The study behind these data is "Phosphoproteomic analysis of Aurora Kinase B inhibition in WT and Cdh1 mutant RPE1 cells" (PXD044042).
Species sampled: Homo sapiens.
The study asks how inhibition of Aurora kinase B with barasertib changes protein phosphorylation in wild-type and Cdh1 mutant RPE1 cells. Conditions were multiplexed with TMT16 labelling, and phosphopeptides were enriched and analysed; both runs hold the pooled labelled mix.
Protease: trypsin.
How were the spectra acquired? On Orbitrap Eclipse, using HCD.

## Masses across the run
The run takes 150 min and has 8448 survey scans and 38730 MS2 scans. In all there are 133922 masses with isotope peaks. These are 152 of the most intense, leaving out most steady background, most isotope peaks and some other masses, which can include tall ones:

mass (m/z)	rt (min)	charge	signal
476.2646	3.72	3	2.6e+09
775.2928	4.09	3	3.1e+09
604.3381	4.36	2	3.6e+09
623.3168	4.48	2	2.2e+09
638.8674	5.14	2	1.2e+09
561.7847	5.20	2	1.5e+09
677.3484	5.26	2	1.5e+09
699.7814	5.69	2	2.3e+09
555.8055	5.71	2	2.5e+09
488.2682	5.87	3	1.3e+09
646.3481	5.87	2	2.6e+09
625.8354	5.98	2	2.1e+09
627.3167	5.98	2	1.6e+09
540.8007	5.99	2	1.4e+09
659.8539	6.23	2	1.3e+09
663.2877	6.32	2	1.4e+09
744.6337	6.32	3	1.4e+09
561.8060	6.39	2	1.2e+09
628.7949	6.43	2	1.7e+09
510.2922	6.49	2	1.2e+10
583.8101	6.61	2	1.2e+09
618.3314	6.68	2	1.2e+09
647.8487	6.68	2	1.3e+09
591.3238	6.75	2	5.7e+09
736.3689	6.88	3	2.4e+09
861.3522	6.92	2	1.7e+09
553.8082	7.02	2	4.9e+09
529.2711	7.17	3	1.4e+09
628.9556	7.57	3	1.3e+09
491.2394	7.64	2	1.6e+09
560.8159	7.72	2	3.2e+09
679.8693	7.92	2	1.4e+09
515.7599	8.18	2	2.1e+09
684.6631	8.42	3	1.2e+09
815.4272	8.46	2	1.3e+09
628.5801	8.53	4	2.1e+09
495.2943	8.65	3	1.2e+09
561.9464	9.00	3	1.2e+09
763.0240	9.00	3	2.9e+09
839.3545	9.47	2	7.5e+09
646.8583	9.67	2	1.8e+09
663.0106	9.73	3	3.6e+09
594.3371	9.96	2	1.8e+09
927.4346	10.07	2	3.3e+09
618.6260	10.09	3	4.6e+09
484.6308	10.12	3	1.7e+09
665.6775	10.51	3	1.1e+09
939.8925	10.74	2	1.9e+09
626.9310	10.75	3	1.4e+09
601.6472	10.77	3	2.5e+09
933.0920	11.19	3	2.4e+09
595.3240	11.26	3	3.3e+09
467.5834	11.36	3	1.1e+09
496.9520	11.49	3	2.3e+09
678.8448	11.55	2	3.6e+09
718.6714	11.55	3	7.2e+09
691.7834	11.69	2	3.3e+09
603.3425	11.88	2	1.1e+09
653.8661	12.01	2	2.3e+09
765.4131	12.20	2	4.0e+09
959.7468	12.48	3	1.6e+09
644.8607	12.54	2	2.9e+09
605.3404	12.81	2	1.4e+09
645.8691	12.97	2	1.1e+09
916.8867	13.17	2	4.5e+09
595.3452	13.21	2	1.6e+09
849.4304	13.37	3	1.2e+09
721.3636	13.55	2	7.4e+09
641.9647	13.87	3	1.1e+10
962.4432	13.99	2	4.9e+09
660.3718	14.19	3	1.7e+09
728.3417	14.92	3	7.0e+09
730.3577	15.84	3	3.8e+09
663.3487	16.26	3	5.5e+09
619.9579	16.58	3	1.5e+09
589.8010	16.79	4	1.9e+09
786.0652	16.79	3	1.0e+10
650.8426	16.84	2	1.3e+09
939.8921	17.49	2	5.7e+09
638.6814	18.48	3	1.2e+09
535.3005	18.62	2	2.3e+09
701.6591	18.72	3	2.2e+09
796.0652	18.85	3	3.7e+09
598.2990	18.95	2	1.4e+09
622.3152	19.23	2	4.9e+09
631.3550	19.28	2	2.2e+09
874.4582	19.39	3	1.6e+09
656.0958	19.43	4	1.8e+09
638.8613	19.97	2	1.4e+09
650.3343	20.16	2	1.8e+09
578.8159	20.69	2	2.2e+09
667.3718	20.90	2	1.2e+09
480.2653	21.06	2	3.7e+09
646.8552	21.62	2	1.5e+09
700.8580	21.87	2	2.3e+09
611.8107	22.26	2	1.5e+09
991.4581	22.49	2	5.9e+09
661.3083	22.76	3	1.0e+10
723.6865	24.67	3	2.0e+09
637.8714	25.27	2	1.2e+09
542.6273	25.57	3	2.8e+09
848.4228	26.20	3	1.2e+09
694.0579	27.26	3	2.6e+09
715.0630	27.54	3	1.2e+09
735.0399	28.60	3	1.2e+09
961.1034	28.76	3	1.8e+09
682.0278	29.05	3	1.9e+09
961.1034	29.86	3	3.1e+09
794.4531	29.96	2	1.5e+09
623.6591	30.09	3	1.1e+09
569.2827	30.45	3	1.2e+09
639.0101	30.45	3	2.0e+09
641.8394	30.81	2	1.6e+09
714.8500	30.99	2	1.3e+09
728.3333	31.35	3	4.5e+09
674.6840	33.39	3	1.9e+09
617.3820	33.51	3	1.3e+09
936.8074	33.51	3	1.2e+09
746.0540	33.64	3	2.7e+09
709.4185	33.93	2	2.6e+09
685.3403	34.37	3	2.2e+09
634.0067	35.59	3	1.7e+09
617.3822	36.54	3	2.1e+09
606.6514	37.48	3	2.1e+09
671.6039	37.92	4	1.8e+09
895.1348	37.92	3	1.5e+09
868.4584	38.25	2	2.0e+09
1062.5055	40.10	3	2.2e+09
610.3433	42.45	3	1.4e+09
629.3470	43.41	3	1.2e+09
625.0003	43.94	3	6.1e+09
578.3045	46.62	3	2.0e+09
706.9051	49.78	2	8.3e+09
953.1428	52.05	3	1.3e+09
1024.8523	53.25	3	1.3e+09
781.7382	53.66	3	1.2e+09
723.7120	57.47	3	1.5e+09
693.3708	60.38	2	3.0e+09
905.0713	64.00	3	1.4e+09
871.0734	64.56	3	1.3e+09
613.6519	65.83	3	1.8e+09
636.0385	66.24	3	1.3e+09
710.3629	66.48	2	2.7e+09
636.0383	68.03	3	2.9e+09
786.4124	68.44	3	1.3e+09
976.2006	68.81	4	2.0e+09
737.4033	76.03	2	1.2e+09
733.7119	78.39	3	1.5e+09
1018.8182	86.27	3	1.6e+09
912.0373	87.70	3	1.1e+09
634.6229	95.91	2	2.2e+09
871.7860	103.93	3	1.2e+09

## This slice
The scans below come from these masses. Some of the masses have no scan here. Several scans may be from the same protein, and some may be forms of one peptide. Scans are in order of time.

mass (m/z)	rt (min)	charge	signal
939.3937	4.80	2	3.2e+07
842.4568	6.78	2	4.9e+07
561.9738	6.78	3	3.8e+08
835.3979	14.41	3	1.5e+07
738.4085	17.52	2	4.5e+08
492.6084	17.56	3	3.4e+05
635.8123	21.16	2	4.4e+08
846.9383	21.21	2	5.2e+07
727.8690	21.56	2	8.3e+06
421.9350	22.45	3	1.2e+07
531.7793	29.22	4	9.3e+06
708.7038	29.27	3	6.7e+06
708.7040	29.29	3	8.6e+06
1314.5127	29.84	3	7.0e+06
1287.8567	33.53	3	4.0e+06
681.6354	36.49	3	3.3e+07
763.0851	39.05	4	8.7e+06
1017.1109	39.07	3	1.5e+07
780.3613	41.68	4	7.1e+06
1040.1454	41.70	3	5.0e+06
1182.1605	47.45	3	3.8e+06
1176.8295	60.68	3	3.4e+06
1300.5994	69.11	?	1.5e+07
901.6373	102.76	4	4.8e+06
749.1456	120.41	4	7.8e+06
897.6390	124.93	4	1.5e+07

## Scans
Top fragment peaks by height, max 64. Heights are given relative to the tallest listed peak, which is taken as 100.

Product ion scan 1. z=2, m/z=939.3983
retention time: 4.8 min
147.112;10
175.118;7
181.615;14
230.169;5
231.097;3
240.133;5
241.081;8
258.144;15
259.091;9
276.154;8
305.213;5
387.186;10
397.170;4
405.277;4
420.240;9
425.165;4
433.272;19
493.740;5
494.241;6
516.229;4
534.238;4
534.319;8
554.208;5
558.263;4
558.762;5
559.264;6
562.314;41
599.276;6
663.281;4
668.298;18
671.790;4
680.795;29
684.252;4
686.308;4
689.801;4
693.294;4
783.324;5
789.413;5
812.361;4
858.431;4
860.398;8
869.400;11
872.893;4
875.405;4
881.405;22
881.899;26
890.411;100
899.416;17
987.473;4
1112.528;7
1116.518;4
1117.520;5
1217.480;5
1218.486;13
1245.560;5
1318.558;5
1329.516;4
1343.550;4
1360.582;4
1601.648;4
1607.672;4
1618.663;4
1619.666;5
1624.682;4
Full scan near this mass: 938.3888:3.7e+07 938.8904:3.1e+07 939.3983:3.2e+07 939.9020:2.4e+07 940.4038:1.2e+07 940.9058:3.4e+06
Fragment annotation:
y1 175.118
cleaved tag 305.213
b1 420.240
int(YSSS) 425.165
y9-NH3^2+ 554.208
y5 599.276
y6-H3PO4 668.298
y13-H3PO4^2+ 680.795
y7-H3PO4 783.324
parent-H3PO4^2+ 890.411
b8 1112.528
y13-H3PO4 1360.582
Best hit: [+304.2071]-DGYGGSRDS[+79.9663]YSSSR, 25%; alternatively something else, 75%
Source protein: RNA-binding motif protein, X chromosome (RBMX, P38159) (or a close relative), if the peptide is right

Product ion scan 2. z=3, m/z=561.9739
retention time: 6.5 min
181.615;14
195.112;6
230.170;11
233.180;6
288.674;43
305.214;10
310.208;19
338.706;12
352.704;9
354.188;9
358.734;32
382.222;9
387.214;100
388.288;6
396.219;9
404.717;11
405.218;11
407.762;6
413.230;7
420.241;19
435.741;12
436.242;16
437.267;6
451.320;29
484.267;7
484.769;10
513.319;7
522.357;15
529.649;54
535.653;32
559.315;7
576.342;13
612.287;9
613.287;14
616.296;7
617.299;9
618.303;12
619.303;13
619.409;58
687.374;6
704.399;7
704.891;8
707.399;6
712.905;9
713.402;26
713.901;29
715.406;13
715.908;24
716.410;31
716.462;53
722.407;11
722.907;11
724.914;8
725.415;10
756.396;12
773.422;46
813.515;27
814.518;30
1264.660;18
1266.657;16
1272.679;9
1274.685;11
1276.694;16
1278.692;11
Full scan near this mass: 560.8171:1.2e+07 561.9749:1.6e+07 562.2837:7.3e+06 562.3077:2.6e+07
Fragment annotation:
int(PP) 195.112
b2^2+ 288.674
cleaved tag 305.214
y3^2+ 310.208
b3^2+ 352.704
y4^2+ 358.734
b4-H3PO4^2+ 387.214
b1 420.241
b5-H3PO4^2+ 435.741
y1 451.320
b6-H3PO4^2+ 484.267
y2 522.357
b2-NH3 559.315
b2 576.342
b8^2+ 617.299
y3 619.409
b3-NH3 687.374
b3 704.399
y4 716.462
b4-H3PO4 773.422
y5 813.515
Best hit: [+304.2071]-DRQS[+79.9663]PPPAK[+304.2071], 99%
Source protein: Zinc finger CCCH domain-containing protein 18 (ZC3H18, Q86VM9)

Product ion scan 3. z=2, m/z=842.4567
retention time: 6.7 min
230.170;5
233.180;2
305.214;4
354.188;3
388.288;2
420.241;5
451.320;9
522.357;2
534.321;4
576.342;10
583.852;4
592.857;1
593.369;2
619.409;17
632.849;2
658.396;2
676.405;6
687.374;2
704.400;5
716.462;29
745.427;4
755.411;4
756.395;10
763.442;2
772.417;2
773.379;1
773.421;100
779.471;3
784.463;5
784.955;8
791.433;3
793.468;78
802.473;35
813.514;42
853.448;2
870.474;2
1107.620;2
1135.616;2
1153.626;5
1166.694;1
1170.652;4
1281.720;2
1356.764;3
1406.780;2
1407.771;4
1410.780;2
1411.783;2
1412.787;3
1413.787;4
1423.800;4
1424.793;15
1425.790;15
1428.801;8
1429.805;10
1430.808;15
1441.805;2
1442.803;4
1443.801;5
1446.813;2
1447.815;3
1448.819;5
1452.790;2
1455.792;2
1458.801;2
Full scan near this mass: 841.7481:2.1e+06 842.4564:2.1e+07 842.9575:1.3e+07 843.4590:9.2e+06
The same neutral mass as scan 2, at another charge and at about the same time. Recurring here: that scan's b1, b2, b3, y1, y2, y3, y4 and y5.
Fragment annotation:
cleaved tag 305.214
b1 420.241
y1 451.320
y2 522.357
b2 576.342
y8-H3PO4^2+ 583.852
y3 619.409
a3 676.405
b3-NH3 687.374
b3 704.400
y4 716.462
b4-H3PO4 773.421
parent-H3PO4^2+ 793.468
y5 813.514
b5-H3PO4 870.474
b8-H3PO4 1135.616
y8-H3PO4 1166.694
Best hit: [+304.2071]-DRQS[+79.9663]PPPAK[+304.2071], 99%
Source protein: Zinc finger CCCH domain-containing protein 18 (ZC3H18, Q86VM9)

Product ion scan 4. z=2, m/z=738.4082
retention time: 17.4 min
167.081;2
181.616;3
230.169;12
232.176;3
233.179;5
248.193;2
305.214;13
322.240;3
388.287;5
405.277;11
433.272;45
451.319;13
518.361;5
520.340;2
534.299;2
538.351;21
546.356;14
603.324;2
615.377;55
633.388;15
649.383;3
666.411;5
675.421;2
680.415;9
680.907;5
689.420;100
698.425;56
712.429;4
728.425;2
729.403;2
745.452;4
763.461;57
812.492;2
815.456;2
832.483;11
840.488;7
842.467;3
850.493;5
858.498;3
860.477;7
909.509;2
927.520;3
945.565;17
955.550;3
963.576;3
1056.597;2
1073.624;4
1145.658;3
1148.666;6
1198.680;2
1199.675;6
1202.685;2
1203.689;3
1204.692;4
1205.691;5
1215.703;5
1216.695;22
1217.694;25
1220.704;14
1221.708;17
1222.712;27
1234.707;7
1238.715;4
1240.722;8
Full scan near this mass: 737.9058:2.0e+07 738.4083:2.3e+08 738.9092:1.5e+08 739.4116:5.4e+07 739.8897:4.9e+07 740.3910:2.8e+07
Fragment annotation:
cleaved tag 305.214
a1 405.277
b1 433.272
y1 451.319
a2 518.361
y2-H2O 520.340
y2 538.351
b2 546.356
b3-H3PO4 615.377
y3-NH3 649.383
y3 666.411
parent-H3PO4^2+ 689.420
b4-H3PO4 712.429
parent-H2O^2+ 729.403
y4-H2O 745.452
y4 763.461
y5-H3PO4 832.483
b5-H3PO4 840.488
b6-H3PO4 927.520
y6-H3PO4 945.565
Best hit: [+304.2071]-QLS[+79.9663]PQSK[+304.2071], 99%
Source protein: Zinc finger CCCH domain-containing protein 18 (ZC3H18, Q86VM9)

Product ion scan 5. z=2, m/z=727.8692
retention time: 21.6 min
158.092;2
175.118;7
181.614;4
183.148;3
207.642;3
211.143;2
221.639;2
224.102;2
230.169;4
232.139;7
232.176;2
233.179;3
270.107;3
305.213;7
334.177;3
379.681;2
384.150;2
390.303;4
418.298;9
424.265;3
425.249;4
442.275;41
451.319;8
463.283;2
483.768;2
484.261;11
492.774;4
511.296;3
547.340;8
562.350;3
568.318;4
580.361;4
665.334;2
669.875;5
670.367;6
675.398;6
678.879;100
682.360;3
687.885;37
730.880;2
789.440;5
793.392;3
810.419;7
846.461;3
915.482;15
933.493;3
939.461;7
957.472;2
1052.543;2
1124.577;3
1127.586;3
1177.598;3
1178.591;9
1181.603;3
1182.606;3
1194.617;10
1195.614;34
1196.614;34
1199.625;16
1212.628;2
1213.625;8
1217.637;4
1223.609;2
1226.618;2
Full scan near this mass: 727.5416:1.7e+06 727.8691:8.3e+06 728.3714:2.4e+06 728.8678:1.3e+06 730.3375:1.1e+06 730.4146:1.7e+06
Fragment annotation:
y1-NH3 158.092
y1 175.118
int(PL-CO) 183.148
int(PL) 211.143
y2 232.139
cleaved tag 305.213
a1 390.303
b1 418.298
y4-H2O 424.265
y4-NH3 425.249
y4 442.275
y5-H3PO4 511.296
b2 547.340
y6-H3PO4 568.318
b3 675.398
parent-H3PO4^2+ 678.879
y7-H3PO4 682.360
b4 789.440
y8-H3PO4 810.419
b5 846.461
b6-H3PO4 915.482
y9-H3PO4 939.461
Best hit: [+304.2071]-LEQNGS[+79.9663]PLGR, 99%
Source protein: DNA-binding protein SATB1 (SATB1, Q01826)

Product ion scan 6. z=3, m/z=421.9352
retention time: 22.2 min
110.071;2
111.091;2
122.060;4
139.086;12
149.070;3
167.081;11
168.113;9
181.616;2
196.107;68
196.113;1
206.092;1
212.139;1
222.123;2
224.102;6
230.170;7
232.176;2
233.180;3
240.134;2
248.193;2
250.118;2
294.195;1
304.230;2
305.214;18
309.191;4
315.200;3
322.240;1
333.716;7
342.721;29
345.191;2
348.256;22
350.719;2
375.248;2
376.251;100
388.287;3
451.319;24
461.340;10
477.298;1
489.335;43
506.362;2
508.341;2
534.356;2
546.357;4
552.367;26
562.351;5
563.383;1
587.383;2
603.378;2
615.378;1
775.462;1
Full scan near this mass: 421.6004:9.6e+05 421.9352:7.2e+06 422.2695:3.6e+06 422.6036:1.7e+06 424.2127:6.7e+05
Fragment annotation:
int(S[-18.0106]P-CO) 139.086
int(S[-18.0106]P-H2O) 149.070
int(S[-18.0106]P) 167.081
int(GS[-18.0106]P-H2O) 206.092
int(LGS[-18.0106]-H2O) 222.123
int(GS[-18.0106]P) 224.102
int(LGS[-18.0106]) 240.134
cleaved tag 305.214
a1 348.256
y4-H2O^2+ 350.719
b1 376.251
y1 451.319
a2 461.340
b2 489.335
y2-H2O 534.356
b3 546.357
y2 552.367
a4 587.383
b4 615.378
y5 775.462
Best hit: [+304.2071]-ALGS[-18.0106]PTK[+304.2071], 85%; alternatively something else, 15%
Source protein: N-acetylneuraminate-9-phosphate synthase (NANS, Q9NR45)

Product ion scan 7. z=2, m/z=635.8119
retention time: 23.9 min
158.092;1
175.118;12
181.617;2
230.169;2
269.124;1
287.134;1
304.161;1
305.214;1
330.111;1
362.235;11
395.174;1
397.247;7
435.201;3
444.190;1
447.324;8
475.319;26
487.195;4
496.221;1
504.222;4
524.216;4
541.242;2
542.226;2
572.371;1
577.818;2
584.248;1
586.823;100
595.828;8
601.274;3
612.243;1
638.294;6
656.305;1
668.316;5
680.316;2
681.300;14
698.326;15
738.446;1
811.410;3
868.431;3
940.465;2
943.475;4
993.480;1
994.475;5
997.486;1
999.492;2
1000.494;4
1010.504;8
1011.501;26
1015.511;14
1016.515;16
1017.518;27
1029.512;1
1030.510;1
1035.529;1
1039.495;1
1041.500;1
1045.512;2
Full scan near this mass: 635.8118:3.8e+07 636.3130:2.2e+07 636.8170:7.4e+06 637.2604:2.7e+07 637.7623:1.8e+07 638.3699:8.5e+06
Fragment annotation:
y1-NH3 158.092
y1 175.118
y2-NH3 287.134
y2 304.161
cleaved tag 305.214
b1 362.235
y3 435.201
a2 447.324
b2 475.319
y4-H3PO4 504.222
b3 572.371
parent-H3PO4^2+ 586.823
y5-H3PO4 601.274
y6-H3PO4 698.326
b5-H3PO4 738.446
y7-H3PO4 811.410
Best hit: [+304.2071]-GLPPS[+79.9663]MER, 99%
Source protein: RNA-binding motif protein, X chromosome (RBMX, P38159)

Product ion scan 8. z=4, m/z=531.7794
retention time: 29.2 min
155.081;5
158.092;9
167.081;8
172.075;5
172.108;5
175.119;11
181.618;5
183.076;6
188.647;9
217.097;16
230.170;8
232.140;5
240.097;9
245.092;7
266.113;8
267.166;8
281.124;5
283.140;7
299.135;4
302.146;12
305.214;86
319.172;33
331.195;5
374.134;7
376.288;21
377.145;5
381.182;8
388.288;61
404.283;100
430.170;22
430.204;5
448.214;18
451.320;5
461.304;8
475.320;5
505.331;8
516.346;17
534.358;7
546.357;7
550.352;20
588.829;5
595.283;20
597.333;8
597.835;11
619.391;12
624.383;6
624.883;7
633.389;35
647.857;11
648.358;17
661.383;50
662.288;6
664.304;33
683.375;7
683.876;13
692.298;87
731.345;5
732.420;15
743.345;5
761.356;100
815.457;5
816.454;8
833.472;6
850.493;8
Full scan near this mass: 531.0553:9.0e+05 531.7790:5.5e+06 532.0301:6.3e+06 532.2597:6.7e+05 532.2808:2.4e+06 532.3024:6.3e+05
Fragment annotation:
y1-NH3 158.092
y1 175.119
y2 232.140
y3-NH3 302.146
cleaved tag 305.214
y3 319.172
a1 376.288
y7-H3PO4^2+ 381.182
b1 404.283
y7^2+ 430.170
y4-H2O 430.204
y4 448.214
a2 505.331
int(TK[+304.2071]-H2O) 516.346
int(TK[+304.2071]) 534.358
y5 595.283
y8-H3PO4^2+ 597.333
y8-H3PO4^2+ iso1 597.835
b6-H2O^2+ 624.383
b6-H2O^2+ iso1 624.883
b6^2+ 633.389
y9-H3PO4^2+ 647.857
y9-H3PO4^2+ iso1 648.358
b3 661.383
y6-H3PO4 664.304
y10-H3PO4^2+ 683.375
b4 732.420
y7-H3PO4 761.356
b5-H2O 815.457
b5 833.472
Best hit: [+304.2071]-VEQATK[+304.2071]PS[+79.9663]FESGR, 99%
Source protein: RNA-binding motif protein, X chromosome (RBMX, P38159)

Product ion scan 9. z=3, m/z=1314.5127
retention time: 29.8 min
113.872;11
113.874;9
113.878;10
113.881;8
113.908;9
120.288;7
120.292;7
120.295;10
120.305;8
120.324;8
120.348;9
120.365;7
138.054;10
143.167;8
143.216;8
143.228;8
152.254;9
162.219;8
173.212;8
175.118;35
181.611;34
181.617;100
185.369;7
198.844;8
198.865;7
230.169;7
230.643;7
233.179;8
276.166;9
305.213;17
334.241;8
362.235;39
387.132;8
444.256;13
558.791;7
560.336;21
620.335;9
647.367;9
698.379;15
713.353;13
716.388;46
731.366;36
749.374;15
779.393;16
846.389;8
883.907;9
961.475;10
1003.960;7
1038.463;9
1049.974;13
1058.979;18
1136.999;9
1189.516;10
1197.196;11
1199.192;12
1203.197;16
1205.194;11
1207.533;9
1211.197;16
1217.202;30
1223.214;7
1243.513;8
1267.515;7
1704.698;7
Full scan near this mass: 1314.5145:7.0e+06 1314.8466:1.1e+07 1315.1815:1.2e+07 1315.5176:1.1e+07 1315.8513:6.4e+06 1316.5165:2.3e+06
Fragment annotation:
y1 175.118
y2 276.166
cleaved tag 305.213
a1 334.241
b1 362.235
int(PC[+57.0215]E) 387.132
y4-H2O 444.256
b3 560.336
y6 620.335
b4 647.367
b5-H3PO4 716.388
y7-H2O 731.366
y7 749.374
y8-H2O 846.389
Best hit: [+304.2071]-GPTSS[+79.9663]PC[+57.0215]EEEGDEGEEDRT[+79.9663]S[+79.9663]DLRDEASSVTR, 35%; alternatively [+304.2071]-GPTSS[+79.9663]PC[+57.0215]EEEGDEGEEDRTS[+79.9663]DLRDEASS[+79.9663]VTR, 30%; alternatively [+304.2071]-GPTSS[+79.9663]PC[+57.0215]EEEGDEGEEDRT[+79.9663]SDLRDEASS[+79.9663]VTR, 10%; alternatively [+304.2071]-GPTSS[+79.9663]PC[+57.0215]EEEGDEGEEDRTS[+79.9663]DLRDEAS[+79.9663]SVTR, 5%; alternatively something else, 20%
Too few site-determining ions to place the modification firmly.
Source protein: Zinc finger CCCH domain-containing protein 18 (ZC3H18, Q86VM9), if the peptide is right

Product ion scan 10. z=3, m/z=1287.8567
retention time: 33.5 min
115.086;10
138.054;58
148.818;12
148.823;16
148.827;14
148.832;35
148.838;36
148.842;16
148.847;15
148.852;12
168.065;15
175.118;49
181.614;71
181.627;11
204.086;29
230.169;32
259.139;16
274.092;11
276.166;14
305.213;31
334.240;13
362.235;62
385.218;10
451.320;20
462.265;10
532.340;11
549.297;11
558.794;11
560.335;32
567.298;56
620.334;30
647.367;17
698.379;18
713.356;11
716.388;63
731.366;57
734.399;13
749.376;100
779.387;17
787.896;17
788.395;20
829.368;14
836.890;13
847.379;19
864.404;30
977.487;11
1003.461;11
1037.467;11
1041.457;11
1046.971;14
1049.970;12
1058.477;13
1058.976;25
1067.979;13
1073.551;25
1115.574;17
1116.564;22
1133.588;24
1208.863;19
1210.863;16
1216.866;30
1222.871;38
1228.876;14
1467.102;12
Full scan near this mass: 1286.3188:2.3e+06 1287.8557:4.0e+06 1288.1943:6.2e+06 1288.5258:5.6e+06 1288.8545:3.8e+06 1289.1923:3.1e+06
Fragment annotation:
y1 175.118
y2-NH3 259.139
y2 276.166
cleaved tag 305.213
a1 334.240
b1 362.235
int(DLR) 385.218
y4 462.265
a3 532.340
y5 549.297
b3 560.335
y10^2+ 567.298
y6 620.334
b4 647.367
b5-H3PO4 716.388
y7-H2O 731.366
y7 749.376
y14-H3PO4^2+ 787.896
y14-H3PO4^2+ iso1 788.395
y14^2+ 836.890
y8-NH3 847.379
y8 864.404
y10-H2O 1115.574
y10-NH3 1116.564
y10 1133.588
Best hit: [+304.2071]-GPTSS[+79.9663]PC[+57.0215]EEEGDEGEEDRTS[+79.9663]DLRDEASSVTR, 45%; alternatively [+304.2071]-GPTSS[+79.9663]PC[+57.0215]EEEGDEGEEDRT[+79.9663]SDLRDEASSVTR, 40%
Too few site-determining ions to place the modification firmly.
Source protein: Zinc finger CCCH domain-containing protein 18 (ZC3H18, Q86VM9)

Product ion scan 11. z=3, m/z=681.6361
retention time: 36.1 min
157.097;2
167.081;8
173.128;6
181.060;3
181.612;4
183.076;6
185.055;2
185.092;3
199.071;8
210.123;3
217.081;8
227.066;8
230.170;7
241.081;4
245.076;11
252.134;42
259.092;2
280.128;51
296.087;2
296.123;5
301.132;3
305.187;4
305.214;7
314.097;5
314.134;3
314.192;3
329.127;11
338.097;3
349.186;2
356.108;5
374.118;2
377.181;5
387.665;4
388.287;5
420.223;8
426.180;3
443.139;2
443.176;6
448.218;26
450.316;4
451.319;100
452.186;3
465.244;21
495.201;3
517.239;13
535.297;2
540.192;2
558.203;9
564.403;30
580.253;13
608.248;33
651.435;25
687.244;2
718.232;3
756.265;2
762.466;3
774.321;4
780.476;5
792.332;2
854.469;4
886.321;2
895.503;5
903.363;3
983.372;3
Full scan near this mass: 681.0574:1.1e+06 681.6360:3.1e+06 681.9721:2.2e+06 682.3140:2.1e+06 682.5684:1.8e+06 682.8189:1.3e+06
Fragment annotation:
int(PS-CO) 157.097
int(PS-H2O) 167.081
b2-H3PO4 183.076
int(PS) 185.092
int(SE-H2O) 199.071
int(SE) 217.081
int(ED-H2O) 227.066
int(EE-H2O) 241.081
int(ED) 245.076
int(EE) 259.092
b3-H3PO4 280.128
int(PSE-H2O) 296.123
cleaved tag 305.214
int(PSE) 314.134
int(PAC[+57.0215]) 329.127
int(EED-H2O) 356.108
int(EED) 374.118
b4-H3PO4 377.181
int(PPAC[+57.0215]) 426.180
int(PSEE) 443.176
b5-H3PO4 448.218
y1 451.319
int(PSEED) 558.203
y2 564.403
b6-H3PO4 608.248
y3 651.435
int(PSEEDE) 687.244
y4-H2O 762.466
y4 780.476
b8-H3PO4 792.332
y5 895.503
Best hit: [+42.0106]-AS[+79.9663]PPAC[+57.0215]PSEEDESLK[+304.2071], 99%
Source protein: cAMP-dependent protein kinase type I-beta regulatory subunit (PRKAR1B, P31321)

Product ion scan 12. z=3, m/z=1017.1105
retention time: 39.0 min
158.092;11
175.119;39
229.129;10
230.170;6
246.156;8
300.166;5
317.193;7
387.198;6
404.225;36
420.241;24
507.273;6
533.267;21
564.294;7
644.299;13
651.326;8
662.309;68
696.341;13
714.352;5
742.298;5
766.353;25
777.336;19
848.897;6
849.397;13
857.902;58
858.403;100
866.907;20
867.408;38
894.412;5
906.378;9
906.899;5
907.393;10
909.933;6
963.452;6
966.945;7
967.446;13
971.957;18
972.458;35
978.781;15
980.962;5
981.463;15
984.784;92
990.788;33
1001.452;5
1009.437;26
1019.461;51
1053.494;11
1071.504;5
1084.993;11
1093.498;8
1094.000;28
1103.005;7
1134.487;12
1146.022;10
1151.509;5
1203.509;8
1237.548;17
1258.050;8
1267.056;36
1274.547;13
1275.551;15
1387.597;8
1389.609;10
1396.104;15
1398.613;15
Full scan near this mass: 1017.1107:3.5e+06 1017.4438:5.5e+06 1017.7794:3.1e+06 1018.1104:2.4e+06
Fragment annotation:
y1-NH3 158.092
y1 175.119
y2-NH3 229.129
y2 246.156
y3-NH3 300.166
y3 317.193
y4-NH3 387.198
y4 404.225
b1 420.241
b2 507.273
y5 533.267
b3 564.294
y6-H2O 644.299
b4 651.326
y6 662.309
b5 766.353
y7 777.336
y17-H3PO4^2+ 857.902
y17-H3PO4^2+ iso1 858.403
b6 894.412
y8 906.378
y17^2+ 906.899
y17^2+ iso1 907.393
b17-H3PO4^2+ 966.945
b17-H3PO4^2+ iso1 967.446
y19-H3PO4^2+ 971.957
y19-H3PO4^2+ iso1 972.458
y9-H2O 1001.452
b7 1009.437
y9 1019.461
y21-H3PO4^2+ 1093.498
y10 1134.487
y11-H3PO4 1203.509
b9 1237.548
y12-H3PO4 1274.547
y12-H3PO4 iso1 1275.551
Best hit: [+304.2071]-DSGSDQDLDGAGVRAS[+79.9663]DLEDEESAAR, 99%
Source protein: Zinc finger CCCH domain-containing protein 18 (ZC3H18, Q86VM9)

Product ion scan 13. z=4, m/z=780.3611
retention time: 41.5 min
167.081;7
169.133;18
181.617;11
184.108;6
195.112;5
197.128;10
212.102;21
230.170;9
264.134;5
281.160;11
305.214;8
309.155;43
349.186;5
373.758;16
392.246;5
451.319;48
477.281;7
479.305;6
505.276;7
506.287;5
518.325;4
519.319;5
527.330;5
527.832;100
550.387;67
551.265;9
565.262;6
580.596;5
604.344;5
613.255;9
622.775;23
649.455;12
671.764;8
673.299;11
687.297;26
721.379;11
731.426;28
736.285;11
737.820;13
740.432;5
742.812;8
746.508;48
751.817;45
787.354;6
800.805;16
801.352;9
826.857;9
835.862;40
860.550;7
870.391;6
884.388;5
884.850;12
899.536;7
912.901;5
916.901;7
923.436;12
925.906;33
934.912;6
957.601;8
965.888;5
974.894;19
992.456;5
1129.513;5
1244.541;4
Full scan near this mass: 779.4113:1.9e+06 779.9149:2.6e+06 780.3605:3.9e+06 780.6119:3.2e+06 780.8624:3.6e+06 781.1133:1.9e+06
Fragment annotation:
int(PV-CO) 169.133
int(PN-CO) 184.108
int(PP) 195.112
int(PV) 197.128
int(PN) 212.102
cleaved tag 305.214
int(PPN) 309.155
y4^2+ 373.758
b1 392.246
y1 451.319
y6^2+ 479.305
int(PPNPV) 505.276
b2 506.287
y7-NH3^2+ 519.319
y7^2+ 527.832
y2 550.387
b8-H3PO4^2+ 565.262
int(PPNPVV) 604.344
b9-H3PO4^2+ 622.775
y3 649.455
b9^2+ 671.764
b10-H3PO4^2+ 687.297
b4 721.379
b10^2+ 736.285
y4 746.508
b11-H3PO4^2+ 751.817
b11^2+ 800.805
b12-H3PO4^2+ 801.352
y5 860.550
b13-H3PO4^2+ 884.850
b6 923.436
y6 957.601
b7-H3PO4 992.456
b8-H3PO4 1129.513
b9-H3PO4 1244.541
Best hit: [+304.2071]-SNSQSDS[+79.9663]HDEEVS[+79.9663]PTPPNPVVK[+304.2071], 90%; alternatively [+304.2071]-SNSQSDS[+79.9663]HDEEVSPT[+79.9663]PPNPVVK[+304.2071], 5%
Too few site-determining ions to place the modification firmly.
Source protein: cAMP-dependent protein kinase type I-beta regulatory subunit (PRKAR1B, P31321)

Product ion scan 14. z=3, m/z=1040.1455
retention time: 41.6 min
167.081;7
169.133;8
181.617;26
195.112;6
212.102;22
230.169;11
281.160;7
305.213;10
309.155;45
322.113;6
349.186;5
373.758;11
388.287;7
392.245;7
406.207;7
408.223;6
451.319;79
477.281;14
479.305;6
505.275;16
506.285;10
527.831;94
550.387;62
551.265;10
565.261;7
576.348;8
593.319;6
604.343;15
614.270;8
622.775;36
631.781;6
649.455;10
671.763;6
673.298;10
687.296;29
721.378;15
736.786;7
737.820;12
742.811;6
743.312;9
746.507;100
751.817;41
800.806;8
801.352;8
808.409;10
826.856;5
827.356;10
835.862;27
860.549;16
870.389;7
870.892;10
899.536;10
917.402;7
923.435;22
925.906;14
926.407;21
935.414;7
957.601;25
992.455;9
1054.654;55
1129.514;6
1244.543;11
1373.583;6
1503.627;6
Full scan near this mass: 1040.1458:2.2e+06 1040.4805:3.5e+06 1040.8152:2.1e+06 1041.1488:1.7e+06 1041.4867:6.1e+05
Same neutral mass as scan 13, at another charge and at about the same time. Recurring here: that scan's y2, y3, y4, y4^2+, y5, y6, y6^2+ and y7^2+.
Fragment annotation:
int(PP) 195.112
int(PN) 212.102
cleaved tag 305.213
int(PPN) 309.155
y4^2+ 373.758
b1 392.245
int(PPNP) 406.207
int(PNPV) 408.223
y1 451.319
y6^2+ 479.305
int(PPNPV) 505.275
b2 506.285
y7^2+ 527.831
y2 550.387
b8-H3PO4^2+ 565.261
b3 593.319
int(PPNPVV) 604.343
b9-H3PO4^2+ 622.775
y3 649.455
b9^2+ 671.763
b10-H3PO4^2+ 687.296
b4 721.378
y4 746.507
b11-H3PO4^2+ 751.817
b11^2+ 800.806
b12-H3PO4^2+ 801.352
b5 808.409
y5 860.549
b6 923.435
y6 957.601
b7-H3PO4 992.455
y7 1054.654
b8-H3PO4 1129.514
b9-H3PO4 1244.543
b10-H3PO4 1373.583
Best hit: [+304.2071]-SNSQSDS[+79.9663]HDEEVS[+79.9663]PTPPNPVVK[+304.2071], 55%; alternatively [+304.2071]-SNSQSDS[+79.9663]HDEEVSPT[+79.9663]PPNPVVK[+304.2071], 40%
Too few site-determining ions to place the modification firmly.
Source protein: cAMP-dependent protein kinase type I-beta regulatory subunit (PRKAR1B, P31321)

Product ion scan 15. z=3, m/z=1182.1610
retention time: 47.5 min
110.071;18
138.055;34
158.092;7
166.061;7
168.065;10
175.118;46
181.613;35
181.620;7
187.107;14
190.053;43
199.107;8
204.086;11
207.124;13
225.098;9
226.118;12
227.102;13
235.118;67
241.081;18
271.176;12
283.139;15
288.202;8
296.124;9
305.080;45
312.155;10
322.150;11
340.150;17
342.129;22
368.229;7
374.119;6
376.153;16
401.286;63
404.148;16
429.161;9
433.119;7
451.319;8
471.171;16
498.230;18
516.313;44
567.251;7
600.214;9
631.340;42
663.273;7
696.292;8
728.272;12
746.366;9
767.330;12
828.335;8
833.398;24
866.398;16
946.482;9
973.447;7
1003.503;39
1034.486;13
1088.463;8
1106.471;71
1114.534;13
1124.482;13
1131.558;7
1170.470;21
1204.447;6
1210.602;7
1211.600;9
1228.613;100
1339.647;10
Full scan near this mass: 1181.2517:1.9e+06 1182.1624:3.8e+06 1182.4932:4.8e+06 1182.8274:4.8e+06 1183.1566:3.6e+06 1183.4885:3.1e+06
Fragment annotation:
imm H 110.071
y1-NH3 158.092
y1 175.118
b1 190.053
int(PE-CO) 199.107
int(PH-CO) 207.124
int(HS) 225.098
int(QP) 226.118
int(PE) 227.102
int(PH) 235.118
b2-CH4SO 241.081
y2-NH3 271.176
int(PQG) 283.139
y2 288.202
b2 305.080
int(PHS) 322.150
b3-CH4SO 340.150
int(PED) 342.129
int(EDE) 374.119
a3 376.153
y3 401.286
b3 404.148
int(SPED) 429.161
int(SDDD) 433.119
int(PEDE) 471.171
int(PERD) 498.230
y4 516.313
int(PEDEE) 600.214
y5 631.340
int(PHSPED) 663.273
int(PEDEEQ) 728.272
y6 746.366
y7 833.398
y8 946.482
y9 1003.503
y10-NH3 1114.534
y10 1131.558
b10-H3PO4 1170.470
b10-CH4SO 1204.447
y11-H2O 1210.602
y11-H2O iso1 1211.600
y11 1228.613
y12-NH3 1339.647
Best hit: [+42.0106]-M[+15.9949]DVAES[+79.9663]PERDPHSPEDEEQPQGLSDDDILR, 90%; alternatively [+42.0106]-M[+15.9949]DVAESPERDPHS[+79.9663]PEDEEQPQGLSDDDILR, 10%
Too few site-determining ions to place the modification firmly.
Source protein: Zinc finger CCCH domain-containing protein 18 (ZC3H18, Q86VM9)

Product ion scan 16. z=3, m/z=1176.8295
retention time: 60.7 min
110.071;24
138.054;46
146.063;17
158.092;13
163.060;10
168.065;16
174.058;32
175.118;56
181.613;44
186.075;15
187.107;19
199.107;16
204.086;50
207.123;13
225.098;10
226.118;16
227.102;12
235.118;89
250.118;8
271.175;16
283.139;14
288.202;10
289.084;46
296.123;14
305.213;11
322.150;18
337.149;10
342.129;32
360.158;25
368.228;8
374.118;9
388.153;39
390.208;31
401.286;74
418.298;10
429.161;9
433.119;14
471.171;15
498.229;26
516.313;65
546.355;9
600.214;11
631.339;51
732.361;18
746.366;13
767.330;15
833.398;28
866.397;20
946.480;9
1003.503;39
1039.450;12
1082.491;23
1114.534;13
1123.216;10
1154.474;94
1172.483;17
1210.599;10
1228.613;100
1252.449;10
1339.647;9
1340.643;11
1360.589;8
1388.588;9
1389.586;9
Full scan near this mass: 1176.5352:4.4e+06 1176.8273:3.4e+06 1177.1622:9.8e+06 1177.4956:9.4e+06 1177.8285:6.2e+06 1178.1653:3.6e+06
Compared with scan 15, this peptide measures about 15.99 Da lighter. Recurring here: scan 15's y3, y4, y5, y6, y7, y8, y9 and y11. Shifted by that mass: that scan's b1 to 174.058, b2 to 289.084, b3 to 388.153.
Fragment annotation:
imm H 110.071
a1 146.063
y1-NH3 158.092
b1 174.058
y1 175.118
int(PE-CO) 199.107
int(PH-CO) 207.123
int(HS) 225.098
int(QP) 226.118
int(PE) 227.102
int(PH) 235.118
y2-NH3 271.175
int(PQG) 283.139
y2 288.202
b2 289.084
int(PHS) 322.150
int(PED) 342.129
a3 360.158
int(EDE) 374.118
b3 388.153
y3 401.286
int(SPED) 429.161
int(SDDD) 433.119
int(PEDE) 471.171
int(PERD) 498.229
y4 516.313
int(PEDEE) 600.214
y5 631.339
y6 746.366
y7 833.398
y8 946.480
y9 1003.503
b9-H3PO4 1039.450
y10-NH3 1114.534
b10-H3PO4 1154.474
y11-H2O 1210.599
y11 1228.613
b10 1252.449
y12-NH3 1339.647
y12-NH3 iso1 1340.643
b12-H3PO4 1388.588
b12-H3PO4 iso1 1389.586
Best hit: [+42.0106]-MDVAES[+79.9663]PERDPHSPEDEEQPQGLSDDDILR, 90%; alternatively [+42.0106]-MDVAESPERDPHS[+79.9663]PEDEEQPQGLSDDDILR, 5%
Too few site-determining ions to place the modification firmly.
Source protein: Zinc finger CCCH domain-containing protein 18 (ZC3H18, Q86VM9)

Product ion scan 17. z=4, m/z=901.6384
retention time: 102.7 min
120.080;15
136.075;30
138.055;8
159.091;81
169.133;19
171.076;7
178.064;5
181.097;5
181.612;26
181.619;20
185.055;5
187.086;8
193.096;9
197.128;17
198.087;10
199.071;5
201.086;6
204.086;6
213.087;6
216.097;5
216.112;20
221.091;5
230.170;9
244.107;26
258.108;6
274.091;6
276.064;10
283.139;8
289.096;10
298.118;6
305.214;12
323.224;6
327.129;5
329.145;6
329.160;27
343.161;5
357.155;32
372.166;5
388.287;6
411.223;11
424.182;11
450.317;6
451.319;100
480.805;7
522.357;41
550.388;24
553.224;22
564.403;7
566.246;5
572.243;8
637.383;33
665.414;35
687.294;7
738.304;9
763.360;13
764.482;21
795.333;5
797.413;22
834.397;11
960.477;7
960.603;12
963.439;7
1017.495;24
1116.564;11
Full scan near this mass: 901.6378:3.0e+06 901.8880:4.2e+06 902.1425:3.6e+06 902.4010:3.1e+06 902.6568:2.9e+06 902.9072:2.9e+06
Fragment annotation:
imm Y 136.075
imm W 159.091
b2 171.076
int(GY-CO) 193.096
int(QS-H2O) 198.087
int(EA) 201.086
int(QS) 216.097
int(GW-CO) 216.112
int(GY) 221.091
int(GW) 244.107
int(QE) 258.108
int(C[+57.0215]D) 276.064
int(C[+57.0215]Q) 289.096
cleaved tag 305.214
int(VDN) 329.145
a3 329.160
int(DNL) 343.161
b3 357.155
int(GWQ) 372.166
y1 451.319
y2 522.357
b5 572.243
y3 637.383
y4 797.413
y5 960.477
y6 1017.495
y7 1116.564
Best hit: [+42.0106]-AGWQSYVDNLM[+15.9949]C[+57.0215]DGC[+57.0215]C[+57.0215]QEAAIVGYC[+57.0215]DAK[+304.2071], 90%
Source protein: Profilin-2 (PFN2, P35080)

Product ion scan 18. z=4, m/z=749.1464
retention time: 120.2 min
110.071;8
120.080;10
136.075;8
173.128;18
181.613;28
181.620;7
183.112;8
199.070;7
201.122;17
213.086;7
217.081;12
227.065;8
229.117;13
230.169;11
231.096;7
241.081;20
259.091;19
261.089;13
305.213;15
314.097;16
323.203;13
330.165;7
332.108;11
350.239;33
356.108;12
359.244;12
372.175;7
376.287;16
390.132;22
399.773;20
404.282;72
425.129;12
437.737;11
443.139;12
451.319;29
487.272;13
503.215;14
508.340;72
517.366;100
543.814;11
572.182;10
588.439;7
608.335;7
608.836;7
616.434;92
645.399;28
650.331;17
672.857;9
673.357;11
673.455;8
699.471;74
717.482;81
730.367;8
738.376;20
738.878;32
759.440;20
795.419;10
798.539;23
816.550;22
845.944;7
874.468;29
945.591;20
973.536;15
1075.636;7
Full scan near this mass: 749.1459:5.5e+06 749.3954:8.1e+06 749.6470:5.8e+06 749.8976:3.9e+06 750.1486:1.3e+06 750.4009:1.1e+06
Fragment annotation:
imm H 110.071
int(VT-CO) 173.128
int(VT-H2O) 183.112
int(DT-H2O) 199.070
int(VT) 201.122
int(DT) 217.081
int(VE) 229.117
int(EE-CO) 231.096
int(EE-H2O) 241.081
int(EE) 259.091
int(ME) 261.089
cleaved tag 305.213
int(DDT-H2O) 314.097
y3^2+ 323.203
int(TVE) 330.165
int(DDT) 332.108
int(EEL) 372.175
a1 376.287
int(MEE) 390.132
b1 404.282
y5^2+ 437.737
y1 451.319
y6^2+ 487.272
int(IMEE) 503.215
y2 508.340
b2 517.366
y7^2+ 543.814
a3 588.439
y8^2+ 608.335
y8^2+ iso1 608.836
b3 616.434
y3 645.399
y9^2+ 672.857
y9^2+ iso1 673.357
b4-H2O 699.471
b4 717.482
y10^2+ 738.376
y10^2+ iso1 738.878
y4 759.440
b5-H2O 798.539
b5 816.550
y5 874.468
b6 945.591
y6 973.536
Best hit: [+304.2071]-VLVTVEEDDTIMEELVDNHGK[+304.2071], 99%
Source protein: N-acetylneuraminate-9-phosphate synthase (NANS, Q9NR45)

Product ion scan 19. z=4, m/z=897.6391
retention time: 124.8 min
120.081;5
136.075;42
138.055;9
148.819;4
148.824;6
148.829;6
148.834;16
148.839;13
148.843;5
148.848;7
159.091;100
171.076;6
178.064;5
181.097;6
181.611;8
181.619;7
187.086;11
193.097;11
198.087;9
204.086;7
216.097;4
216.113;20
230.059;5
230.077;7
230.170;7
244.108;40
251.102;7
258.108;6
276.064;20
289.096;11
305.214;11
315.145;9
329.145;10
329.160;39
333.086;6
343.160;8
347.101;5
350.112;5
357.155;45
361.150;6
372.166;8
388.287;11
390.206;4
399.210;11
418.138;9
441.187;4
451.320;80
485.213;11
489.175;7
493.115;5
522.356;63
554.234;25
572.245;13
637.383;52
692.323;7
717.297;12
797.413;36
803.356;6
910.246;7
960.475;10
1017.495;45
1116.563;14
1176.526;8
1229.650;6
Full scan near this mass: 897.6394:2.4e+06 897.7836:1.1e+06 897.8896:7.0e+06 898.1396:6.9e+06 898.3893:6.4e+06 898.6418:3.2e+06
Relative to scan 17, this peptide measures about 16.00 Da lighter. Recurring here: scan 17's b5, y1, y2, y3, y4, y5, y6 and y7.
Fragment annotation:
imm Y 136.075
imm W 159.091
b2 171.076
int(QS-H2O) 198.087
int(QS) 216.097
int(GW-CO) 216.113
int(DN) 230.077
int(GW) 244.108
int(SY) 251.102
int(QE) 258.108
int(C[+57.0215]D) 276.064
int(C[+57.0215]Q) 289.096
cleaved tag 305.214
int(WQ) 315.145
int(VDN) 329.145
a3 329.160
int(C[+57.0215]DG) 333.086
int(DNL) 343.160
int(C[+57.0215]DA) 347.101
b3 357.155
int(GWQ) 372.166
y4-H2O^2+ 390.206
y4^2+ 399.210
int(C[+57.0215]QE) 418.138
y1 451.320
b4 485.213
int(C[+57.0215]QEA) 489.175
int(C[+57.0215]DGC[+57.0215]) 493.115
y2 522.356
b5-H2O 554.234
b5 572.245
y3 637.383
b6-H2O 717.297
y4 797.413
y5 960.475
y6 1017.495
y7 1116.563
b10 1176.526
y8 1229.650
Best hit: [+42.0106]-AGWQSYVDNLMC[+57.0215]DGC[+57.0215]C[+57.0215]QEAAIVGYC[+57.0215]DAK[+304.2071], 90%
Source protein: Profilin-2 (PFN2, P35080)

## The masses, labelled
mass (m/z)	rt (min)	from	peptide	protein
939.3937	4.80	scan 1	[+304.2071]-DGYGGSRDS[+79.9663]YSSSR (only a guess)	RBMX (or a close relative), if the peptide is right
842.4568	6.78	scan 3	[+304.2071]-DRQS[+79.9663]PPPAK[+304.2071]	ZC3H18
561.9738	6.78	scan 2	[+304.2071]-DRQS[+79.9663]PPPAK[+304.2071]	ZC3H18
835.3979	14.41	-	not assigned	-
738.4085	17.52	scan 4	[+304.2071]-QLS[+79.9663]PQSK[+304.2071]	ZC3H18
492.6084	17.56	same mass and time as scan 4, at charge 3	[+304.2071]-QLS[+79.9663]PQSK[+304.2071]	ZC3H18
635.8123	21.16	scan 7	[+304.2071]-GLPPS[+79.9663]MER	RBMX
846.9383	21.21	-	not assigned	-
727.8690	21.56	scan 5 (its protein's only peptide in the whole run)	[+304.2071]-LEQNGS[+79.9663]PLGR	SATB1 (rests on one peptide)
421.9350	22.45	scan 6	[+304.2071]-ALGS[-18.0106]PTK[+304.2071]	NANS
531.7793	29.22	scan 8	[+304.2071]-VEQATK[+304.2071]PS[+79.9663]FESGR	RBMX
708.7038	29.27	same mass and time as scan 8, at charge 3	[+304.2071]-VEQATK[+304.2071]PS[+79.9663]FESGR	RBMX
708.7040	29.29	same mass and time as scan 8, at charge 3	[+304.2071]-VEQATK[+304.2071]PS[+79.9663]FESGR	RBMX
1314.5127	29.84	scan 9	[+304.2071]-GPTSS[+79.9663]PC[+57.0215]EEEGDEGEEDRT[+79.9663]S[+79.9663]DLRDEASSVTR (only a guess)	ZC3H18, if the peptide is right
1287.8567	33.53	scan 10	[+304.2071]-GPTSS[+79.9663]PC[+57.0215]EEEGDEGEEDRTS[+79.9663]DLRDEASSVTR (site uncertain)	ZC3H18
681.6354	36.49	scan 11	[+42.0106]-AS[+79.9663]PPAC[+57.0215]PSEEDESLK[+304.2071]	PRKAR1B
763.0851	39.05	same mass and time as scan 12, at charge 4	[+304.2071]-DSGSDQDLDGAGVRAS[+79.9663]DLEDEESAAR	ZC3H18
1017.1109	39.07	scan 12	[+304.2071]-DSGSDQDLDGAGVRAS[+79.9663]DLEDEESAAR	ZC3H18
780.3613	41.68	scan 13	[+304.2071]-SNSQSDS[+79.9663]HDEEVS[+79.9663]PTPPNPVVK[+304.2071] (site uncertain)	PRKAR1B
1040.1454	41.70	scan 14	[+304.2071]-SNSQSDS[+79.9663]HDEEVS[+79.9663]PTPPNPVVK[+304.2071] (site uncertain)	PRKAR1B
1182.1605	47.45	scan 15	[+42.0106]-M[+15.9949]DVAES[+79.9663]PERDPHSPEDEEQPQGLSDDDILR (site uncertain)	ZC3H18
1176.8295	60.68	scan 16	[+42.0106]-MDVAES[+79.9663]PERDPHSPEDEEQPQGLSDDDILR (site uncertain)	ZC3H18
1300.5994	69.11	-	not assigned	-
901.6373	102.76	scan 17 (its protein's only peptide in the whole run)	[+42.0106]-AGWQSYVDNLM[+15.9949]C[+57.0215]DGC[+57.0215]C[+57.0215]QEAAIVGYC[+57.0215]DAK[+304.2071]	PFN2 (rests on one peptide)
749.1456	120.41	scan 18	[+304.2071]-VLVTVEEDDTIMEELVDNHGK[+304.2071]	NANS
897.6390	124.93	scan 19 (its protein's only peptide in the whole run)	[+42.0106]-AGWQSYVDNLMC[+57.0215]DGC[+57.0215]C[+57.0215]QEAAIVGYC[+57.0215]DAK[+304.2071]	PFN2 (rests on one peptide)

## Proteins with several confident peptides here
- Scans 2, 3, 4, 10, 12, 15 and 16: 5 peptides of Zinc finger CCCH domain-containing protein 18 (ZC3H18, Q86VM9). These scans cover residues 1-56, 91-121, 839-847 and 891-897 of its 953 residues. Scan 9 may belong here too.
- Scans 6 and 18: 2 peptides of N-acetylneuraminate-9-phosphate synthase (NANS, Q9NR45). These scans cover residues 272-278 and 335-355 of its 359 residues.
- Scans 7 and 8: 2 peptides of RNA-binding motif protein, X chromosome (RBMX, P38159). These scans cover residues 81-93 and 348-355 of its 391 residues. Scan 1 may belong here too.
- Scans 11, 13 and 14: 2 peptides of cAMP-dependent protein kinase type I-beta regulatory subunit (PRKAR1B, P31321). These scans cover residues 2-16 and 71-92 of its 381 residues.